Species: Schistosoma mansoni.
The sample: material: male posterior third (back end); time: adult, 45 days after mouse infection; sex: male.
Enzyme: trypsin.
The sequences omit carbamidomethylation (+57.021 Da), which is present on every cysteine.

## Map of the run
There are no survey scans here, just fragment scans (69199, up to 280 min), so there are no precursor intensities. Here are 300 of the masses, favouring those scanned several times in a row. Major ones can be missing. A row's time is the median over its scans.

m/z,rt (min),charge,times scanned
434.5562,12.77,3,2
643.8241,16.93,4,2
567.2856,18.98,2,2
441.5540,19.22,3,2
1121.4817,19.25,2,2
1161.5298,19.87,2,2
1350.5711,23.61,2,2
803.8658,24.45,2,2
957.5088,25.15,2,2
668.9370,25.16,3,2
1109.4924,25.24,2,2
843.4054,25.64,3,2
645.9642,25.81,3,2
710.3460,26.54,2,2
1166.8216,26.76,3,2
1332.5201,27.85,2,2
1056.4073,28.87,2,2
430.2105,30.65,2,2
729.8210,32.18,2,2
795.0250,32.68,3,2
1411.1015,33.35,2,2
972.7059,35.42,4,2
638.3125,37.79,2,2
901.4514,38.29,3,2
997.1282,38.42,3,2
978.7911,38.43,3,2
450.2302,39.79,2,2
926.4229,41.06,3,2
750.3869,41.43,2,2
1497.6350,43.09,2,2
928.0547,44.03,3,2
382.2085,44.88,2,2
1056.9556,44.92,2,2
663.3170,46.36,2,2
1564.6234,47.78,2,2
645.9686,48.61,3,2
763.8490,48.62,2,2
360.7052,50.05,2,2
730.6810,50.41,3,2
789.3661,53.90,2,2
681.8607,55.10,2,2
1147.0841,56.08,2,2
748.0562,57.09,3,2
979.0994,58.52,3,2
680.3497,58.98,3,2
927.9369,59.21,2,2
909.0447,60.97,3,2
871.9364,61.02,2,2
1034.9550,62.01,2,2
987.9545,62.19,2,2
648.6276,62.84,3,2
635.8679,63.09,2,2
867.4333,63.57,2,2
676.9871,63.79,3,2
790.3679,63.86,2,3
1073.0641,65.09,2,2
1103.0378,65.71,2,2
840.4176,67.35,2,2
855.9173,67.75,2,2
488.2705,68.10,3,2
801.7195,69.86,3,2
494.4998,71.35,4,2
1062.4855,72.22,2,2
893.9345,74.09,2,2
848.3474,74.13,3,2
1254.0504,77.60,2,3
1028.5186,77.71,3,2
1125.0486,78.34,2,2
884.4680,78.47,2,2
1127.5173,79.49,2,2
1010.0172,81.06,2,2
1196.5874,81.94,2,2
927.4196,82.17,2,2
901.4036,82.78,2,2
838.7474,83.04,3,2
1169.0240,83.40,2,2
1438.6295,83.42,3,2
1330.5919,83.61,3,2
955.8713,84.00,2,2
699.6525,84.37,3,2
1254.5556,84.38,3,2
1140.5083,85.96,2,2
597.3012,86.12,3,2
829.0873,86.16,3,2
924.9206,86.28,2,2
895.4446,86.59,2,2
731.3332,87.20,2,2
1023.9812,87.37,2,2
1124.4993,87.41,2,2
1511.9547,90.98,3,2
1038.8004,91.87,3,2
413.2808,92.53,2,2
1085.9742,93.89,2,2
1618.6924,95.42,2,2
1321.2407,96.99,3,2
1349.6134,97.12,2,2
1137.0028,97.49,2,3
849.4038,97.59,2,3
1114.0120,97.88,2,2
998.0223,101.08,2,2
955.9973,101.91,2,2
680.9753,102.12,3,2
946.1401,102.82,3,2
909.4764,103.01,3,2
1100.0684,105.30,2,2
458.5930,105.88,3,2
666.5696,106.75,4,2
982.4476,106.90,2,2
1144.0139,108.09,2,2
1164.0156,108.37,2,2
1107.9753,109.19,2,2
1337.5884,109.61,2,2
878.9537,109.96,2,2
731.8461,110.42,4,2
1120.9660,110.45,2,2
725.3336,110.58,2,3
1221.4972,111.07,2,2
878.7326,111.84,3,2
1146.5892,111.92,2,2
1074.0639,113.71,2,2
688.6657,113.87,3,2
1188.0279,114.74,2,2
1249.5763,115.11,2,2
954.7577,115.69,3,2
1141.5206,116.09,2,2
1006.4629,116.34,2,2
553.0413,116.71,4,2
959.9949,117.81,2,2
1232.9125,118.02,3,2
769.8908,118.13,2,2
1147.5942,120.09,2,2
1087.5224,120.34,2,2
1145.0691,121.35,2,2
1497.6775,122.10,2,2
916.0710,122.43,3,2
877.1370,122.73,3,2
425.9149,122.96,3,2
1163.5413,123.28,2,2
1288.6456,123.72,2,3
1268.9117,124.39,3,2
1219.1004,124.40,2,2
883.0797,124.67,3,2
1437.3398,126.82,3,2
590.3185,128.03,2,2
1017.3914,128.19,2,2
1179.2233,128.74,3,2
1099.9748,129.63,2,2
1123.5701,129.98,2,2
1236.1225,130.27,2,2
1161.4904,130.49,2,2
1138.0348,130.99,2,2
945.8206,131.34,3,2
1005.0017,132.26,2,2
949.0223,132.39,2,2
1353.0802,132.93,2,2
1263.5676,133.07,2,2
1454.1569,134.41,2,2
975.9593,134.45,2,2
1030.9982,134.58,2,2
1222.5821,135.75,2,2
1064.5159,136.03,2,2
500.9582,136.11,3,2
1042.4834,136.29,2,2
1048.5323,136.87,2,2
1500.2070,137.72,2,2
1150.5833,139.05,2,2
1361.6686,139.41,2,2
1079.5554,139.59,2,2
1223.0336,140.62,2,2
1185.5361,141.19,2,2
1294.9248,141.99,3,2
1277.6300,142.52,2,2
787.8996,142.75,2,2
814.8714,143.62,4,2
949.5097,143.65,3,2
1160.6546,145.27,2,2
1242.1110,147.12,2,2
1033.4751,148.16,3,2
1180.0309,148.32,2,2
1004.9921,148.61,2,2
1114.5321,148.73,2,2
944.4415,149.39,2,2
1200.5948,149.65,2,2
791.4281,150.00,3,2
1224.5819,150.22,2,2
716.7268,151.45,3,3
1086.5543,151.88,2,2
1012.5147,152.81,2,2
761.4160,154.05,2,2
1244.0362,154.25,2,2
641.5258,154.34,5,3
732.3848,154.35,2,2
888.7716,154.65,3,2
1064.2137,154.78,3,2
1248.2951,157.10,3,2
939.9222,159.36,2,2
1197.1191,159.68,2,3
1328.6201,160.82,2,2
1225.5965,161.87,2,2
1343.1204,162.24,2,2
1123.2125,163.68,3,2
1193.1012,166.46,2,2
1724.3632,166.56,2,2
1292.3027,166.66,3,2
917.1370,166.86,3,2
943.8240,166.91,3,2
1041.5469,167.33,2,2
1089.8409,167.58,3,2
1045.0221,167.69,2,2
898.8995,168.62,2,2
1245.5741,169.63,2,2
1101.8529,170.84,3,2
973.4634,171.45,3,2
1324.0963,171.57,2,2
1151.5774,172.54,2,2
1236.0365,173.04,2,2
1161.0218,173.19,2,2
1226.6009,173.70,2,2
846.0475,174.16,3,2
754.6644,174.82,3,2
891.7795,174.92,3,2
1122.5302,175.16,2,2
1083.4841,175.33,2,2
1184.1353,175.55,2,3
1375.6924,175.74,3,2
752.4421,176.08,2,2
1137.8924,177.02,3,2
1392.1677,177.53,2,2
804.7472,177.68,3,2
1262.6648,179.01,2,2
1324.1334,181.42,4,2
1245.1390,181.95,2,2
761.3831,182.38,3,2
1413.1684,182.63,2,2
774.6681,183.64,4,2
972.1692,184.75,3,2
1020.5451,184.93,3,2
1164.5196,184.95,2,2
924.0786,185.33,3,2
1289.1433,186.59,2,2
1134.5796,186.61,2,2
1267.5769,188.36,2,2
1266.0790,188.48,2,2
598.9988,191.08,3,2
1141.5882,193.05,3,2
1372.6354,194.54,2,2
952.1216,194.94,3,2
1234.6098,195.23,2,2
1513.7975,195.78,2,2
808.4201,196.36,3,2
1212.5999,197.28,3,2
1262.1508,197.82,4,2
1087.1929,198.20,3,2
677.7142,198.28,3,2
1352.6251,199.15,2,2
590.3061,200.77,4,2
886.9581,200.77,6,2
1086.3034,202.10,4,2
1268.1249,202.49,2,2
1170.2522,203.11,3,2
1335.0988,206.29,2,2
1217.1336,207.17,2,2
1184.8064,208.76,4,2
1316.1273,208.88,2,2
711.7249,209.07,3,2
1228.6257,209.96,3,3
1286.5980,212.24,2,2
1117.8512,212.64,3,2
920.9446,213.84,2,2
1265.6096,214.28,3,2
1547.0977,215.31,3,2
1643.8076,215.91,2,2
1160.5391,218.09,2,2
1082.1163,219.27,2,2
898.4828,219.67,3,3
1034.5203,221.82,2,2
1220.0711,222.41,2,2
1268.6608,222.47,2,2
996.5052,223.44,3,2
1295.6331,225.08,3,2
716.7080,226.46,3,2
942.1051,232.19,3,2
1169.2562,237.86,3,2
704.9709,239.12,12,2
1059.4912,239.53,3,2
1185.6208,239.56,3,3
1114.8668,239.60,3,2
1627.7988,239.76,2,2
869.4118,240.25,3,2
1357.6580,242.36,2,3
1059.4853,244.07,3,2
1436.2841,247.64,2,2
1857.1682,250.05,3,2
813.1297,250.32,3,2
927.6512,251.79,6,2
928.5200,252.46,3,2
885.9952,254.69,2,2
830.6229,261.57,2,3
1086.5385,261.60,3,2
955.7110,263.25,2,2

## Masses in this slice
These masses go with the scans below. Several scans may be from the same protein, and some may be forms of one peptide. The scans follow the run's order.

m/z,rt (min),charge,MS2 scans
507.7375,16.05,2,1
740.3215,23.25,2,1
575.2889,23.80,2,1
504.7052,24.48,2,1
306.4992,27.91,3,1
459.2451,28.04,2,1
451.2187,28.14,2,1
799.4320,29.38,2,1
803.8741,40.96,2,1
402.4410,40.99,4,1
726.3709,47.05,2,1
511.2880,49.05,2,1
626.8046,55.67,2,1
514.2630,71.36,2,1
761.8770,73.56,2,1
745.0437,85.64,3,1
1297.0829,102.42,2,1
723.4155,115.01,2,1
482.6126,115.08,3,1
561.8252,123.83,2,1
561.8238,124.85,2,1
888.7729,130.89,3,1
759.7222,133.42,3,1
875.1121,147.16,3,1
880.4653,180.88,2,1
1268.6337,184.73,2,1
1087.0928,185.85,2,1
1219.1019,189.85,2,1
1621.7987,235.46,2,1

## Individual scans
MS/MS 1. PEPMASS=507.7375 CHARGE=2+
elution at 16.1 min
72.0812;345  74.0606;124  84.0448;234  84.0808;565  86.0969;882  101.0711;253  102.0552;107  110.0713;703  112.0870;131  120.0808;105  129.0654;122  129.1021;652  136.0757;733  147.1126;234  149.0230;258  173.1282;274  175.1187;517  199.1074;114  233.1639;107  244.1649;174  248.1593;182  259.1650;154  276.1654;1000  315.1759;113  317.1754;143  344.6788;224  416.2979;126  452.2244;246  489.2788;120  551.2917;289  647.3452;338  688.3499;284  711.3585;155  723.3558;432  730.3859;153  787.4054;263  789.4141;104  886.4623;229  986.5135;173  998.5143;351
Peaks accounted for:
175.1187  y1
489.2788  y4
647.3452  y6
315.1759  y6-H2O^2
730.3859  y7-CH4SO
787.4054  y8-CH4SO
72.0812  Imm-V
74.0606  Imm-T
84.0448  Imm-Q-NH3
101.0711  Imm-Q
112.0870  Imm-R-NH3
136.0757  Imm-Y
Top hit: YGM(+15.99)GTSVQR, 0.90

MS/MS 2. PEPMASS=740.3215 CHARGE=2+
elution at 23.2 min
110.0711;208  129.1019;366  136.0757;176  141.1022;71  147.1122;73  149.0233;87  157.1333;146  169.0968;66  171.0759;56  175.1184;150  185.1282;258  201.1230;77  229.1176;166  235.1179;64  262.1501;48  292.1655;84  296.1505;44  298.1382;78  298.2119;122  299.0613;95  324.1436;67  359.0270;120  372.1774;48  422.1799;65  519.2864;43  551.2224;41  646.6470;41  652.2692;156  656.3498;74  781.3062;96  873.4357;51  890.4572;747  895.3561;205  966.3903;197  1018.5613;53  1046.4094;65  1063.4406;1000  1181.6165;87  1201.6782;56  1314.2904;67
Peaks accounted for:
175.1184  y1
262.1501  y2
422.1799  y3
551.2224  y4
652.2692  y5
781.3062  y6
895.3561  y7
966.3903  y8
1063.4406  y9
229.1176  b2
1046.4094  y9-NH3
298.1382  b3-H2O
201.1230  a2
141.1022  internal PA-CO
169.0968  internal PA
Top hit: LDSTPANETECSR, 0.99

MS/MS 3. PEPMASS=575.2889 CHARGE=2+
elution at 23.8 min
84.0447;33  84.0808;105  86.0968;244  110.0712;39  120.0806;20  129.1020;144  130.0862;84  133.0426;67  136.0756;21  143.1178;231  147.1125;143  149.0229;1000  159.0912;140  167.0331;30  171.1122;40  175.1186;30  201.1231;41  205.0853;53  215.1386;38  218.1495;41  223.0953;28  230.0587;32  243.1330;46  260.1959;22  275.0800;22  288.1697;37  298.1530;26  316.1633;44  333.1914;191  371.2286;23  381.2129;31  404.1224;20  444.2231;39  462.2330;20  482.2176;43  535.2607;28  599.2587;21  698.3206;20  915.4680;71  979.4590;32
Peaks accounted for:
147.1125  y1
218.1495  y2
381.2129  y3
979.4590  y9
171.1122  b2
129.1020  y1-H2O
130.0862  y1-NH3
201.1231  y2-NH3
915.4680  y9-CH4SO
143.1178  a2
84.0808  Imm-K-NH3
86.0968  Imm-L/I
110.0712  Imm-H
136.0756  Imm-Y
Top hit: GLGGSM(+15.99)HLYAK, 0.90

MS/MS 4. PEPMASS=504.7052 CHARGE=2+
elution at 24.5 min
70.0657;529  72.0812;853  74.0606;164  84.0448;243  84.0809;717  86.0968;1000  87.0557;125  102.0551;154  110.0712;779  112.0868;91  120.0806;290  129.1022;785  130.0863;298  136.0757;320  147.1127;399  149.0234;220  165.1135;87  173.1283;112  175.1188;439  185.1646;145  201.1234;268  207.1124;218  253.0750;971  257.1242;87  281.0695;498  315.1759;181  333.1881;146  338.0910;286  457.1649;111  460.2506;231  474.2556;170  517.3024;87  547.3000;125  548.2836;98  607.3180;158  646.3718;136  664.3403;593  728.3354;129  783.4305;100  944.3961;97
Peaks accounted for: -
Top hit: not identified

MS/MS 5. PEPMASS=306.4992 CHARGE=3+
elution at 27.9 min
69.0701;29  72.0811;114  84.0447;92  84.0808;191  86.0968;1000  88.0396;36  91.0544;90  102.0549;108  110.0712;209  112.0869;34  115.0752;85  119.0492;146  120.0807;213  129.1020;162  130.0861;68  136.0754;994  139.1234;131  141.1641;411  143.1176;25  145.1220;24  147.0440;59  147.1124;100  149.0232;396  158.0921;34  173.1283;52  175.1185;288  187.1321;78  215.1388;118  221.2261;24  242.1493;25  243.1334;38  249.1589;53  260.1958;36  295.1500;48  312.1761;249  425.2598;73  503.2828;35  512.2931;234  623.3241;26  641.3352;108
Peaks accounted for:
175.1185  y1
312.1761  y2
425.2598  y3
512.2931  y4
641.3352  y5
158.0921  y1-NH3
295.1500  y2-NH3
623.3241  y5-H2O
249.1589  a2
215.1388  internal LE-CO
243.1334  internal LE
84.0447  Imm-E-H2O
86.0968  Imm-L/I
102.0549  Imm-E
110.0712  Imm-H
112.0869  Imm-R-NH3
136.0754  Imm-Y
Top hit: YLESLHR, 0.99

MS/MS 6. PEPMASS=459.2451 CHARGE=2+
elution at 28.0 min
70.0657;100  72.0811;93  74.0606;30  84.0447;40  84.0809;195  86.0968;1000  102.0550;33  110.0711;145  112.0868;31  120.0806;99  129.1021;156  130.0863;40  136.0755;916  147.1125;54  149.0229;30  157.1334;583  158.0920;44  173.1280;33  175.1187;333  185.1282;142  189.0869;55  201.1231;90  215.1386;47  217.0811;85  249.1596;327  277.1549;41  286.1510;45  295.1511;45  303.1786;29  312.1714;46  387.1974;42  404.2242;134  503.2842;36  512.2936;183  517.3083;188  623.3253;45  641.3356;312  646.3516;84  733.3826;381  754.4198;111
The same neutral mass as scan 5, in a different charge state and at about the same time. Shared peaks include that scan's y1, y4 and y5.
Peaks accounted for:
175.1187  y1
512.2936  y4
641.3356  y5
754.4198  y6
277.1549  b2
158.0920  y1-NH3
295.1511  y2-NH3
623.3253  y5-H2O
249.1596  a2
173.1280  internal SL-CO
189.0869  internal ES-CO
201.1231  internal SL
217.0811  internal ES
84.0447  Imm-E-H2O
86.0968  Imm-L/I
102.0550  Imm-E
110.0711  Imm-H
112.0868  Imm-R-NH3
136.0755  Imm-Y
Top hit: YLESLHR, 0.99
Looks chimeric with: ALSEITQR (2+, m/z 459.26): b2 185.1282, y2 303.1786, y3 404.2242, y4 517.3083, y5 646.3516, y6 733.3826

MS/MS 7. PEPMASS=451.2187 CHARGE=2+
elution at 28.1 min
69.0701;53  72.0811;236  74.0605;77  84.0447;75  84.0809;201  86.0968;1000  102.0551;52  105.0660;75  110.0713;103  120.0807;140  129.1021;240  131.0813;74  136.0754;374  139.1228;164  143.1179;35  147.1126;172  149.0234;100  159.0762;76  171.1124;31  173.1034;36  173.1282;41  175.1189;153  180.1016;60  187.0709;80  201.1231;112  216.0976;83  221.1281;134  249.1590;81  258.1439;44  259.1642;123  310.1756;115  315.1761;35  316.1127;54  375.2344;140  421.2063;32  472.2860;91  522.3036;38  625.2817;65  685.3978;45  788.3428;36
Peaks accounted for:
147.1126  y1
310.1756  y2
625.2817  y5
788.3428  y6
129.1021  y1-H2O
421.2063  y3-H2O
249.1590  a2
316.1127  internal GEE
84.0447  Imm-E-H2O
84.0809  Imm-K-NH3
86.0968  Imm-L/I
102.0551  Imm-E
136.0754  Imm-Y
Top hit: IYGEEYK, 0.95

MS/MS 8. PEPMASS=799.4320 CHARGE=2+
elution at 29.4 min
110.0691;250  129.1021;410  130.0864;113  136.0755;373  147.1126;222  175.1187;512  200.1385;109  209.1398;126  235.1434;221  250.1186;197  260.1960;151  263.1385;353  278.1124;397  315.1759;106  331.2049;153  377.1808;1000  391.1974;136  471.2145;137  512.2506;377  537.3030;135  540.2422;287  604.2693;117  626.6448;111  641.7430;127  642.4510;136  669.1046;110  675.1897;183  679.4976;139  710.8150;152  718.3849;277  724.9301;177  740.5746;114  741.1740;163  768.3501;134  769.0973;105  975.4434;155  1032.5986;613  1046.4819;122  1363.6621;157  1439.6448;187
Peaks accounted for: -
Top hit: unidentified

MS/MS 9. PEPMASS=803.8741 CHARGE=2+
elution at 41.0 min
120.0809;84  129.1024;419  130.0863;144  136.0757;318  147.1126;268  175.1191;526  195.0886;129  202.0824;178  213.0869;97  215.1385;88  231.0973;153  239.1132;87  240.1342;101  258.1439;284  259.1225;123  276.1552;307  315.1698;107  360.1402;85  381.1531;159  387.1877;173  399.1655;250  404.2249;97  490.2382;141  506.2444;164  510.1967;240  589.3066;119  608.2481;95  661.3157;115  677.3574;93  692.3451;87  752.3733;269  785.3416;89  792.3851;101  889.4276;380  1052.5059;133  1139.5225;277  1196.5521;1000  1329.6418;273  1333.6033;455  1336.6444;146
Peaks accounted for:
175.1191  y1
490.2382  y3
589.3066  y4
752.3733  y5
889.4276  y6
1052.5059  y7
1139.5225  y8
1196.5521  y9
1333.6033  y10
195.0886  internal HG
239.1132  internal TH
136.0757  Imm-Y
Top hit: ATTHGSYHYVWER, 0.99

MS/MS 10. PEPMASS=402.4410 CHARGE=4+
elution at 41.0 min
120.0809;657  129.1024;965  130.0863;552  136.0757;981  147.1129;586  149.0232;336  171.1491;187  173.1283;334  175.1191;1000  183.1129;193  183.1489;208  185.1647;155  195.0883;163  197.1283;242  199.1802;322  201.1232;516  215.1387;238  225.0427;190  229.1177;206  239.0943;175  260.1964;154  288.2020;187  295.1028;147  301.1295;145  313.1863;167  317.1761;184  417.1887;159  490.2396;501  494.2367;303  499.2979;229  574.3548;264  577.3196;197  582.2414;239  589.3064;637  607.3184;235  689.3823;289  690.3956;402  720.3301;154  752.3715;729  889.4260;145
Same neutral mass as scan 9, at another charge and at about the same time. Shared peaks include that scan's y1, y3, y4, y5 and y6.
Peaks accounted for:
175.1191  y1
490.2396  y3
589.3064  y4
752.3715  y5
889.4260  y6
136.0757  Imm-Y
Top hit: ATTHGSYHYVWER, 0.90

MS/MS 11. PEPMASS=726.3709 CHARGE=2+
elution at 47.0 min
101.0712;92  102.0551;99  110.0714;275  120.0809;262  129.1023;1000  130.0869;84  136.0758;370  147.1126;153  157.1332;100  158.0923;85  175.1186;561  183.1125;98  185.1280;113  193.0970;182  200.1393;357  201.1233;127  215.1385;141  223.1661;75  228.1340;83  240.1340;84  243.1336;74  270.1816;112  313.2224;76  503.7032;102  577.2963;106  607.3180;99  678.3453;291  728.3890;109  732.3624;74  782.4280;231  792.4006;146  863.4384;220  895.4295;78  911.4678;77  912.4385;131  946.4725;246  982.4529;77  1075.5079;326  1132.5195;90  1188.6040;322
Peaks accounted for:
175.1186  y1
607.3180  y5
792.4006  y7
863.4384  y8
200.1393  b2
313.2224  b3
158.0923  y1-NH3
946.4725  y9-CH4SO
1075.5079  y10-CH4SO
1188.6040  y11-CH4SO
183.1125  b2-NH3
228.1340  internal AGV
102.0551  Imm-E
120.0809  Imm-F
Top hit: AKLEM(+15.99)ANAGVFER, 0.99

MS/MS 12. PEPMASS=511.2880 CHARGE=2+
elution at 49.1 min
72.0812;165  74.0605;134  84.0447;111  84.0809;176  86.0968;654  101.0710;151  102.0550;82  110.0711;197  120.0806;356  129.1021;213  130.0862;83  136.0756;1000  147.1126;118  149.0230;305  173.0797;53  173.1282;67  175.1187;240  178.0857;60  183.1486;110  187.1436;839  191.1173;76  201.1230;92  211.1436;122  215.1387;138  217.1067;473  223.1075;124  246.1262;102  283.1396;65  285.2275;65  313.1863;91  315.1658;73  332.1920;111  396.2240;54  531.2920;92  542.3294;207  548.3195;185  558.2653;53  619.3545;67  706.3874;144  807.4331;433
Peaks accounted for:
175.1187  y1
548.3195  y4
619.3545  y5
706.3874  y6
807.4331  y7
215.1387  b2
531.2920  y4-NH3
74.0605  a1
187.1436  a2
183.1486  internal PL-CO
211.1436  internal PL
86.0968  Imm-L/I
136.0756  Imm-Y
Top hit: TITSAPLYR, 0.99

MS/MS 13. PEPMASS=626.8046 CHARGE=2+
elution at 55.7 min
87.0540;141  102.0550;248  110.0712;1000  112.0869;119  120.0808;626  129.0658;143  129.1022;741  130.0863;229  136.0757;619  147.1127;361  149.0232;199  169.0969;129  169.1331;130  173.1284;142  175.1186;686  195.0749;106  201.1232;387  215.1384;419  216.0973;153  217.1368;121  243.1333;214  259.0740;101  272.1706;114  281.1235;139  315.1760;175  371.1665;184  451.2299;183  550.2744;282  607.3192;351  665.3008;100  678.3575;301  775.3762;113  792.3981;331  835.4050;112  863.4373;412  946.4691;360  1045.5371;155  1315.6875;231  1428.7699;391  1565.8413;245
Compared with scan 11, the neutral mass is about 199.13 Da lighter. The peaks in common include scan 11's y1, y5, y7 and y8.
Peaks accounted for:
175.1186  y1
451.2299  y3
607.3192  y5
678.3575  y6
792.3981  y7
863.4373  y8
243.1333  b2
775.3762  y7-NH3
946.4691  y9-CH4SO
215.1384  a2
87.0540  Imm-N
102.0550  Imm-E
112.0869  Imm-R-NH3
120.0808  Imm-F
Top hit: LEM(+15.99)ANAGVFER, 0.99

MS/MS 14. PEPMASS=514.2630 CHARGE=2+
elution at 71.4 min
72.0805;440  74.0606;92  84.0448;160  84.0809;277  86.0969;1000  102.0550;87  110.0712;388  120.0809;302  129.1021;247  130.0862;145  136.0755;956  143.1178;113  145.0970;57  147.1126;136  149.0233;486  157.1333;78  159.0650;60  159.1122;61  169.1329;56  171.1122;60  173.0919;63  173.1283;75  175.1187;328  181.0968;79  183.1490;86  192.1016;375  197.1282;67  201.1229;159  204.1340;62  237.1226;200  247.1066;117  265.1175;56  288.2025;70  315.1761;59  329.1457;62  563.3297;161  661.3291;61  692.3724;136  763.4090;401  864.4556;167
Peaks accounted for:
175.1187  y1
288.2025  y2
563.3297  y4
692.3724  y5
763.4090  y6
864.4556  y7
265.1175  b2
247.1066  b2-H2O
237.1226  a2
145.0970  internal TA-CO
173.0919  internal TA
329.1457  internal AEQ
74.0606  Imm-T
84.0448  Imm-E-H2O
86.0969  Imm-L/I
102.0550  Imm-E
120.0809  Imm-F
136.0755  Imm-Y
Top hit: YTAEQFLR, 0.99

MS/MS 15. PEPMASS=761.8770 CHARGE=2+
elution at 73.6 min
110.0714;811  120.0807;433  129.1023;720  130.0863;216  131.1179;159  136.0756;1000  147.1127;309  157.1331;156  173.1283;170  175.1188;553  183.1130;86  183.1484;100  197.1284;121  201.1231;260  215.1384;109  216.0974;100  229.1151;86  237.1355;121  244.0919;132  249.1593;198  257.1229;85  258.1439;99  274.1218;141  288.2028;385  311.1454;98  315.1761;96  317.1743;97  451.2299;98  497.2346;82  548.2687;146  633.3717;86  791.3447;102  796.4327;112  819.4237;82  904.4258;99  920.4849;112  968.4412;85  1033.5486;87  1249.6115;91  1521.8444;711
Peaks accounted for:
175.1188  y1
819.4237  y7
920.4849  y8
1033.5486  y9
274.1218  b2
Top hit: LCSELTTQLSNTR, 0.90

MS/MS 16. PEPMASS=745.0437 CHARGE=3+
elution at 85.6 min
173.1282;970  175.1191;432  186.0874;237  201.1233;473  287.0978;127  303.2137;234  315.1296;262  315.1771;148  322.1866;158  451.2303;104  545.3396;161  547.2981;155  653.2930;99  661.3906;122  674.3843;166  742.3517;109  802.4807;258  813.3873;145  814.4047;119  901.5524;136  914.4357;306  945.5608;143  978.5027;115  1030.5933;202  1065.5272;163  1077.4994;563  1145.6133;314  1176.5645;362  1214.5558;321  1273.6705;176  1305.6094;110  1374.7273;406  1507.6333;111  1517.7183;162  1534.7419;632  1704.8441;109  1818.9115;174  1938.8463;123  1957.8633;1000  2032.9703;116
Peaks accounted for:
175.1191  y1
303.2137  y2
545.3396  y4
674.3843  y5
802.4807  y6
901.5524  y7
1030.5933  y8
1145.6133  y9
1273.6705  y10
1374.7273  y11
1534.7419  y12
1704.8441  y14
1818.9115  y15
2032.9703  y17
201.1233  b2
1517.7183  y12-NH3
173.1282  a2
287.0978  internal DNG
Top hit: SIVDNGLCTQDEVKEIEKR, 0.99

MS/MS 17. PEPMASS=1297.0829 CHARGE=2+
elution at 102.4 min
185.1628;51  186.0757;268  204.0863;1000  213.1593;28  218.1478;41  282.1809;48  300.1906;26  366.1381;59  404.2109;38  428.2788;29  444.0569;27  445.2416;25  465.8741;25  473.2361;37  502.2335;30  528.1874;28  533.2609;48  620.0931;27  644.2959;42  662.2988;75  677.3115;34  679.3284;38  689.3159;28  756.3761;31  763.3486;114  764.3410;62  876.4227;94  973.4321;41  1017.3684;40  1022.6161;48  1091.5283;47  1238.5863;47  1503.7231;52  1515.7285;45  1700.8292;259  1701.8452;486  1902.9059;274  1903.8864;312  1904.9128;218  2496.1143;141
Peaks accounted for:
218.1478  y2
404.2109  y4
533.2609  y5
662.2988  y6
763.3486  y7
876.4227  y8
1091.5283  y10
1238.5863  y11
213.1593  b2
300.1906  b3
644.2959  y6-H2O
973.4321  y9-NH3
282.1809  b3-H2O
445.2416  b4-H2O
185.1628  a2
186.0757  HexNAc-H2O
204.0863  HexNAc
366.1381  HexHexNAc
528.1874  Hex2HexNAc
1700.8292  Y0
1903.8864  Y1
1701.8452  Y0 isotope
Top hit: IVSYFTN(+892.32)LTEEGEAK, 0.90

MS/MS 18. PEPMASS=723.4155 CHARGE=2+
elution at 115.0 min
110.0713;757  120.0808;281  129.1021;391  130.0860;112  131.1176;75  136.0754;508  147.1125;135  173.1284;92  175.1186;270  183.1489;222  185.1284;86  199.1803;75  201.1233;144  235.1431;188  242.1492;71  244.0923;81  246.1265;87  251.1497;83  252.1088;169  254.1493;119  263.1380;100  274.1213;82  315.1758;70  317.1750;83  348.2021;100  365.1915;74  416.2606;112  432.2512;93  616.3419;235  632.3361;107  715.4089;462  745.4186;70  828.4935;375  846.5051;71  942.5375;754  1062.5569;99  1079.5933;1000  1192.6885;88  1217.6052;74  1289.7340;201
Peaks accounted for:
175.1186  y1
416.2606  y4
616.3419  y6
715.4089  y7
828.4935  y8
942.5375  y9
1079.5933  y10
1192.6885  y11
1289.7340  y12
254.1493  b3
1062.5569  y10-NH3
129.1021  a2
185.1284  internal LA
242.1492  internal LAG
251.1497  internal IH
252.1088  internal HN
348.2021  internal PIH
365.1915  internal IHN
110.0713  Imm-H
Top hit: GVPIHNIVAELAGR, 0.99

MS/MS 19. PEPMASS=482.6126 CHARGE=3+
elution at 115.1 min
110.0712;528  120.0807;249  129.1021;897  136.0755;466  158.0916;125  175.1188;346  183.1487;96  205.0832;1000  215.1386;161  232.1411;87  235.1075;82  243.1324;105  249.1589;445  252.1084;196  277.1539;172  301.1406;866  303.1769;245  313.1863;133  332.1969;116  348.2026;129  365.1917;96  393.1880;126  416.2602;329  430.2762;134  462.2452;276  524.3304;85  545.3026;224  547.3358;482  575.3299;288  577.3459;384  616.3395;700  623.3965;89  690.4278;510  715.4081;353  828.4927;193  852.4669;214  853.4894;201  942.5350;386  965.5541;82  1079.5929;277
The same neutral mass as scan 18, in a different charge state and at about the same time. Shared peaks include that scan's y1, y4, y6, y7, y8, y9 and y10.
Peaks accounted for:
175.1188  y1
232.1411  y2
303.1769  y3
416.2602  y4
545.3026  y5
616.3395  y6
715.4081  y7
828.4927  y8
942.5350  y9
1079.5929  y10
158.0916  y1-NH3
129.1021  a2
348.2026  internal PIH
365.1917  internal IHN
462.2452  internal PIHN
575.3299  internal PIHNI
110.0712  Imm-H
Top hit: GVPIHNIVAELAGR, 0.99

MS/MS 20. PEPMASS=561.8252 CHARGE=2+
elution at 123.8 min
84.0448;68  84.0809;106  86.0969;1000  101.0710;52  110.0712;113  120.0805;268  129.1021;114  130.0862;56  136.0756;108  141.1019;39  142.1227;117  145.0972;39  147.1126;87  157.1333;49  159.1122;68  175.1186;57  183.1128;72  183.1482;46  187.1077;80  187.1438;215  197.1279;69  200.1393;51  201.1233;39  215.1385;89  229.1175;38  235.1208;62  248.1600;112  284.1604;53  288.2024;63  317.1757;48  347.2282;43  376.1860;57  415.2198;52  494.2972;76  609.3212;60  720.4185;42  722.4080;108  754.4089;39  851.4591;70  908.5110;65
Peaks accounted for:
147.1126  y1
248.1600  y2
347.2282  y3
494.2972  y4
609.3212  y5
722.4080  y6
908.5110  y8
215.1385  b2
129.1021  y1-H2O
130.0862  y1-NH3
197.1279  b2-H2O
284.1604  b3-H2O
187.1438  a2
159.1122  internal SV-CO
183.1128  internal VT-H2O
187.1077  internal SV
201.1233  internal VT
229.1175  internal LD
376.1860  internal LDF
415.2198  internal SVLD
84.0809  Imm-K-NH3
86.0969  Imm-L/I
120.0805  Imm-F
Top hit: ITSVLDFVTK, 0.99

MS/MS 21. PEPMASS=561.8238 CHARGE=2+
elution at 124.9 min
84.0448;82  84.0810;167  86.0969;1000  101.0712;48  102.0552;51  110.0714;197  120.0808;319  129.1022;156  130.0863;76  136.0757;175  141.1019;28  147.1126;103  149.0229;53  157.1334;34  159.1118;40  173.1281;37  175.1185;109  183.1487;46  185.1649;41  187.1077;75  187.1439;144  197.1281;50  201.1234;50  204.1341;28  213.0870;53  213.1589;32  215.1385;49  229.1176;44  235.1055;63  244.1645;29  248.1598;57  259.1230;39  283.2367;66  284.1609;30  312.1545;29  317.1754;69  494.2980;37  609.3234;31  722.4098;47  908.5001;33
The same precursor as scan 20. The peaks in common include that scan's b2, y1, y2, y4, y5, y6 and y8.
Peaks accounted for:
147.1126  y1
248.1598  y2
494.2980  y4
609.3234  y5
722.4098  y6
908.5001  y8
215.1385  b2
129.1022  y1-H2O
130.0863  y1-NH3
197.1281  b2-H2O
284.1609  b3-H2O
187.1439  a2
159.1118  internal SV-CO
173.1281  internal VT-CO
185.1649  internal VL-CO
187.1077  internal SV
201.1234  internal VT
213.1589  internal VL
229.1176  internal LD
84.0810  Imm-K-NH3
86.0969  Imm-L/I
120.0808  Imm-F
Top hit: ITSVLDFVTK, 0.99

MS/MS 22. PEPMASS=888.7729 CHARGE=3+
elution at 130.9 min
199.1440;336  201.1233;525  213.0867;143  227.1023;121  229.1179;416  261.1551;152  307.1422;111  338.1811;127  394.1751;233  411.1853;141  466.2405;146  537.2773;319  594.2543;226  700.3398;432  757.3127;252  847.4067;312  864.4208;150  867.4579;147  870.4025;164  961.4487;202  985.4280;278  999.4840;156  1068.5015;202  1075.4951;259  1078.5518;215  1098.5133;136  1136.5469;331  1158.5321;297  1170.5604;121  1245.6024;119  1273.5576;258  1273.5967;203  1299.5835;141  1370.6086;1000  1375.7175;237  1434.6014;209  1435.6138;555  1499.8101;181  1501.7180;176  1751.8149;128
Peaks accounted for: -
Top hit: no reliable match

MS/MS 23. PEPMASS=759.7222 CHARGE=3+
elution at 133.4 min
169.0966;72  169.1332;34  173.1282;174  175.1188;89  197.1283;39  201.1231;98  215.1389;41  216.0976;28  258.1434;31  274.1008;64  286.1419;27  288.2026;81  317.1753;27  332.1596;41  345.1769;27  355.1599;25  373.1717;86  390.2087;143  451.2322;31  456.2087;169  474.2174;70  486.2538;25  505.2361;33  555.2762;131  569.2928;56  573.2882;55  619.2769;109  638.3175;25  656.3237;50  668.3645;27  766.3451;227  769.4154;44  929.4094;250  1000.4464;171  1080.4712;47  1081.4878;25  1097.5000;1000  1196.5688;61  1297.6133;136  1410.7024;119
Peaks accounted for:
175.1188  y1
288.2026  y2
769.4154  b6
1410.7024  b12
486.2538  b4-H2O
Top hit: SRYPHKPEINSTTHPGADLR as its M+1 isotope, 0.60 / SINPDNVTPSKRIQYM(+15.99)ELR, 0.10 / other, 0.30

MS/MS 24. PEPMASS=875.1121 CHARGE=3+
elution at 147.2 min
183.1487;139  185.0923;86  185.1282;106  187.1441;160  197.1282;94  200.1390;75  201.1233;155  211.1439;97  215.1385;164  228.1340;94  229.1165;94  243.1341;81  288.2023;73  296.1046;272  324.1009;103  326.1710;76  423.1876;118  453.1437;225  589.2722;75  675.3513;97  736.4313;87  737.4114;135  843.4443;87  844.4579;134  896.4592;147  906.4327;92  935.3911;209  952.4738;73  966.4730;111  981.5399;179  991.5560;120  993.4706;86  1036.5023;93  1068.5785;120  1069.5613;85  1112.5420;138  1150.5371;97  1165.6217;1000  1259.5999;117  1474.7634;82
Peaks accounted for:
288.2023  y2
736.4313  y6
981.5399  y9
1068.5785  y10
1165.6217  y11
844.4579  y16^2
324.1009  b2
453.1437  b3
935.3911  b7
296.1046  a2
183.1487  internal PI-CO
185.0923  internal PS
187.1441  internal TL-CO
197.1282  internal TL-H2O
200.1390  internal AK
201.1233  internal IS
211.1439  internal PI
215.1385  internal TL
Top hit: CYEWAKPNTPPIPSSSAFISTLR as its M+1 isotope, 0.85 / other, 0.15

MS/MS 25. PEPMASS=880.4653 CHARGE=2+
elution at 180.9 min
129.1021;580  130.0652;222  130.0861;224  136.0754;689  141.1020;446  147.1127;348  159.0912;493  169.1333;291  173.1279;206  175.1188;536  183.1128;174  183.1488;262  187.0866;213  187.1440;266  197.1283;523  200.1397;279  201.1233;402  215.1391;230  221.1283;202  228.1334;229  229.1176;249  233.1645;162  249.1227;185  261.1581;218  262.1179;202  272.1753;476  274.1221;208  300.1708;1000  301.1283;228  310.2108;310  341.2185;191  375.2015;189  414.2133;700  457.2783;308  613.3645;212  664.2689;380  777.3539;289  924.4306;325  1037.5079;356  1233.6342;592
Peaks accounted for:
147.1127  y1
261.1581  y2
375.2015  y3
664.2689  y5
777.3539  y6
924.4306  y7
1037.5079  y8
1233.6342  y10
300.1708  b2
414.2133  b3
129.1021  y1-H2O
130.0861  y1-NH3
272.1753  a2
169.1333  internal PV-CO
197.1283  internal PV
200.1397  internal NL-CO
228.1334  internal NL
274.1221  internal IC
301.1283  internal WN
310.2108  internal LPV
457.2783  internal PVIF
159.0912  Imm-W
Top hit: LWNLPVIFICENNK, 0.99

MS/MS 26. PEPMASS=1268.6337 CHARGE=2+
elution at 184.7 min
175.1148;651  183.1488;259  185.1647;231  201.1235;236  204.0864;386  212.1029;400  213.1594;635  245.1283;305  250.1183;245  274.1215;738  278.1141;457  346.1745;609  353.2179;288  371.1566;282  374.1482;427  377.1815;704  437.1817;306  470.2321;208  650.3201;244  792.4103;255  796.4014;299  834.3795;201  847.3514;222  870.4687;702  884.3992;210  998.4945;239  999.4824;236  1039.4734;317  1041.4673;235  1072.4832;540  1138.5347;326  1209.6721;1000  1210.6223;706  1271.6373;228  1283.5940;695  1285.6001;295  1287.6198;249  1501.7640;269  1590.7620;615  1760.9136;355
Peaks accounted for:
1283.5940  y11
1590.7620  y14
278.1141  b2
377.1815  b3
201.1235  y2-NH3
1072.4832  y9-NH3
998.4945  y18-NH3^2
250.1183  a2
Top hit: NYVFDIPPPPIPPTEMYSPYAK, 0.60 / other, 0.40

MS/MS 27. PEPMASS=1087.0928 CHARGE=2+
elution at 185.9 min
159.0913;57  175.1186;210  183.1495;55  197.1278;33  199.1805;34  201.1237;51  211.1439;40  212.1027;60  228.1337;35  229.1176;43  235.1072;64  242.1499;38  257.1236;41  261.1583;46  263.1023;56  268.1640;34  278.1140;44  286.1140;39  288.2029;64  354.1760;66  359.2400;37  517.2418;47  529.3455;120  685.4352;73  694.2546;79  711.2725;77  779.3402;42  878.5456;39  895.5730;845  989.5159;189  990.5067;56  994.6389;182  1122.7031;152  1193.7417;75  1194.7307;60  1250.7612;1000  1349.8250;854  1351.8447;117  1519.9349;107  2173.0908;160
Peaks accounted for:
175.1186  y1
288.2029  y2
359.2400  y3
529.3455  y5
685.4352  y7
895.5730  y9
994.6389  y10
1122.7031  y11
1193.7417  y12
1250.7612  y13
1349.8250  y14
1519.9349  y16
263.1023  b2
711.2725  b7
878.5456  y9-NH3
235.1072  a2
183.1495  internal PL-CO
197.1278  internal VP
211.1439  internal PL
228.1337  internal QV
242.1499  internal GIA
257.1236  internal GAQ
268.1640  internal PLG
278.1140  internal YGG
286.1140  internal GGNG
Top hit: DFYGGNGIVGAQVPLGVGIALR, 0.99

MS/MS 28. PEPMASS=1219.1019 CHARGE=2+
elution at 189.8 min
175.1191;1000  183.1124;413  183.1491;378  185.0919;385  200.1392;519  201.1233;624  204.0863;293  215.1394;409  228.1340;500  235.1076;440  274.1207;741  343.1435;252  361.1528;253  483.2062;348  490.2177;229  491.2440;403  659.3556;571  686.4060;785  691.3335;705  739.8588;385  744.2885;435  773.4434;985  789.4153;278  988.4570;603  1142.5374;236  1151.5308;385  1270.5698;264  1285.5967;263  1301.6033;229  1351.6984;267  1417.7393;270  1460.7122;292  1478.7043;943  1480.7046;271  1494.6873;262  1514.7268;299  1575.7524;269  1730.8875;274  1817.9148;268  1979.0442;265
Peaks accounted for: -
Top hit: unknown

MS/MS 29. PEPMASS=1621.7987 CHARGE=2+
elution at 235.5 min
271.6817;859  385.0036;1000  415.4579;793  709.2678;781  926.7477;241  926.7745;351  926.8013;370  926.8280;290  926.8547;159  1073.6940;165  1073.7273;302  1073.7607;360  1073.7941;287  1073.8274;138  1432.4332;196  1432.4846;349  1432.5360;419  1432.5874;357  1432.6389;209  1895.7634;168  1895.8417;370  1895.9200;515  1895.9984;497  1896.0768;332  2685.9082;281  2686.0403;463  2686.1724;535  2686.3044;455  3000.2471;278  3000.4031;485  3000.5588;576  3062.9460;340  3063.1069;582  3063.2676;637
Peaks accounted for: -
Top hit: unassigned

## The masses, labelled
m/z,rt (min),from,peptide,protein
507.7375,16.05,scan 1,YGM(+15.99)GTSVQR,Pyruvate dehydrogenase E1 component subunit alpha (G4VT40)
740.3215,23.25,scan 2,LDSTPANETECSR,Pyruvate dehydrogenase E1 component subunit alpha (G4VT40)
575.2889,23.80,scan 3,GLGGSM(+15.99)HLYAK,Pyruvate dehydrogenase E1 component subunit alpha (G4VT40)
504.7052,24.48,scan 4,unknown,-
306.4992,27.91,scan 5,YLESLHR,Pyruvate dehydrogenase E1 component subunit alpha (G4VT40)
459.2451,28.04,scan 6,YLESLHR,Pyruvate dehydrogenase E1 component subunit alpha (G4VT40)
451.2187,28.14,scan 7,IYGEEYK,Putative cytochrome C oxidase polypeptide vib (C4Q820)
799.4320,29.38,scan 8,unknown,-
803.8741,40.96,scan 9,ATTHGSYHYVWER,N-acetyltransferase domain-containing protein (A0A5K4F2M1)
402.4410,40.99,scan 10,ATTHGSYHYVWER,N-acetyltransferase domain-containing protein (A0A5K4F2M1)
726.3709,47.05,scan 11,AKLEM(+15.99)ANAGVFER,Secretory carrier-associated membrane protein (A0A3Q0KL87)
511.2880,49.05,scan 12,TITSAPLYR,N-acetyltransferase domain-containing protein (A0A5K4F2M1)
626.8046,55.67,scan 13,LEM(+15.99)ANAGVFER,Secretory carrier-associated membrane protein (A0A3Q0KL87)
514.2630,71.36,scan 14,YTAEQFLR,N-acetyltransferase domain-containing protein (A0A5K4F2M1)
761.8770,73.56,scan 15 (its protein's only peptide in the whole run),LCSELTTQLSNTR,"Ribosome-binding protein 1 (Ribosome receptor protein) (MRRp), putative (A0A3Q0KSW7) (rests on one peptide)"
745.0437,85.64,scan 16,SIVDNGLCTQDEVKEIEKR,Pyruvate dehydrogenase E1 component subunit alpha (G4VT40)
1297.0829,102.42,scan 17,IVSYFTN(+892.32)LTEEGEAK,N-acetyltransferase domain-containing protein (A0A5K4F2M1)
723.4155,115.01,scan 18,GVPIHNIVAELAGR,Pyruvate dehydrogenase E1 component subunit alpha (G4VT40)
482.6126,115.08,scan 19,GVPIHNIVAELAGR,Pyruvate dehydrogenase E1 component subunit alpha (G4VT40)
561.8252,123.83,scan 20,ITSVLDFVTK,N-acetyltransferase domain-containing protein (A0A5K4F2M1)
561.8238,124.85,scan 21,ITSVLDFVTK,N-acetyltransferase domain-containing protein (A0A5K4F2M1)
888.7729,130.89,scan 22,unknown,-
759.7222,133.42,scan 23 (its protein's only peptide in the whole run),SRYPHKPEINSTTHPGADLR as its M+1 isotope (uncertain),"F2 of Bos taurus, a contaminant, if the peptide is right (rests on one peptide)"
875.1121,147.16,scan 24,CYEWAKPNTPPIPSSSAFISTLR as its M+1 isotope,N-acetyltransferase domain-containing protein (A0A5K4F2M1)
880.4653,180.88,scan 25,LWNLPVIFICENNK,Pyruvate dehydrogenase E1 component subunit alpha (G4VT40)
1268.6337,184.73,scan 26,NYVFDIPPPPIPPTEMYSPYAK (uncertain),"Secretory carrier-associated membrane protein (A0A3Q0KL87), if the peptide is right"
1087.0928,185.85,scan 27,DFYGGNGIVGAQVPLGVGIALR,Pyruvate dehydrogenase E1 component subunit alpha (G4VT40)
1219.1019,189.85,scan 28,unknown,-
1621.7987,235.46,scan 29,unknown,-

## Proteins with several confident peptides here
- Scans 1, 2, 3, 5, 6, 16, 18, 19, 25 and 27: 8 peptides of Pyruvate dehydrogenase E1 component subunit alpha (G4VT40). These scans cover residues 45-57, 63-69, 127-140, 147-179, 212-234 and 322-340 of its 393 residues.
- Scans 9, 10, 12, 14, 17, 20, 21 and 24: 6 peptides of N-acetyltransferase domain-containing protein (A0A5K4F2M1). These scans cover residues 54-77, 138-170 and 184-204 of its 260 residues.
- Scans 11 and 13: 2 peptides of Secretory carrier-associated membrane protein (A0A3Q0KL87). These scans cover residues 292-304 of its 312 residues. Scan 26 may belong here too.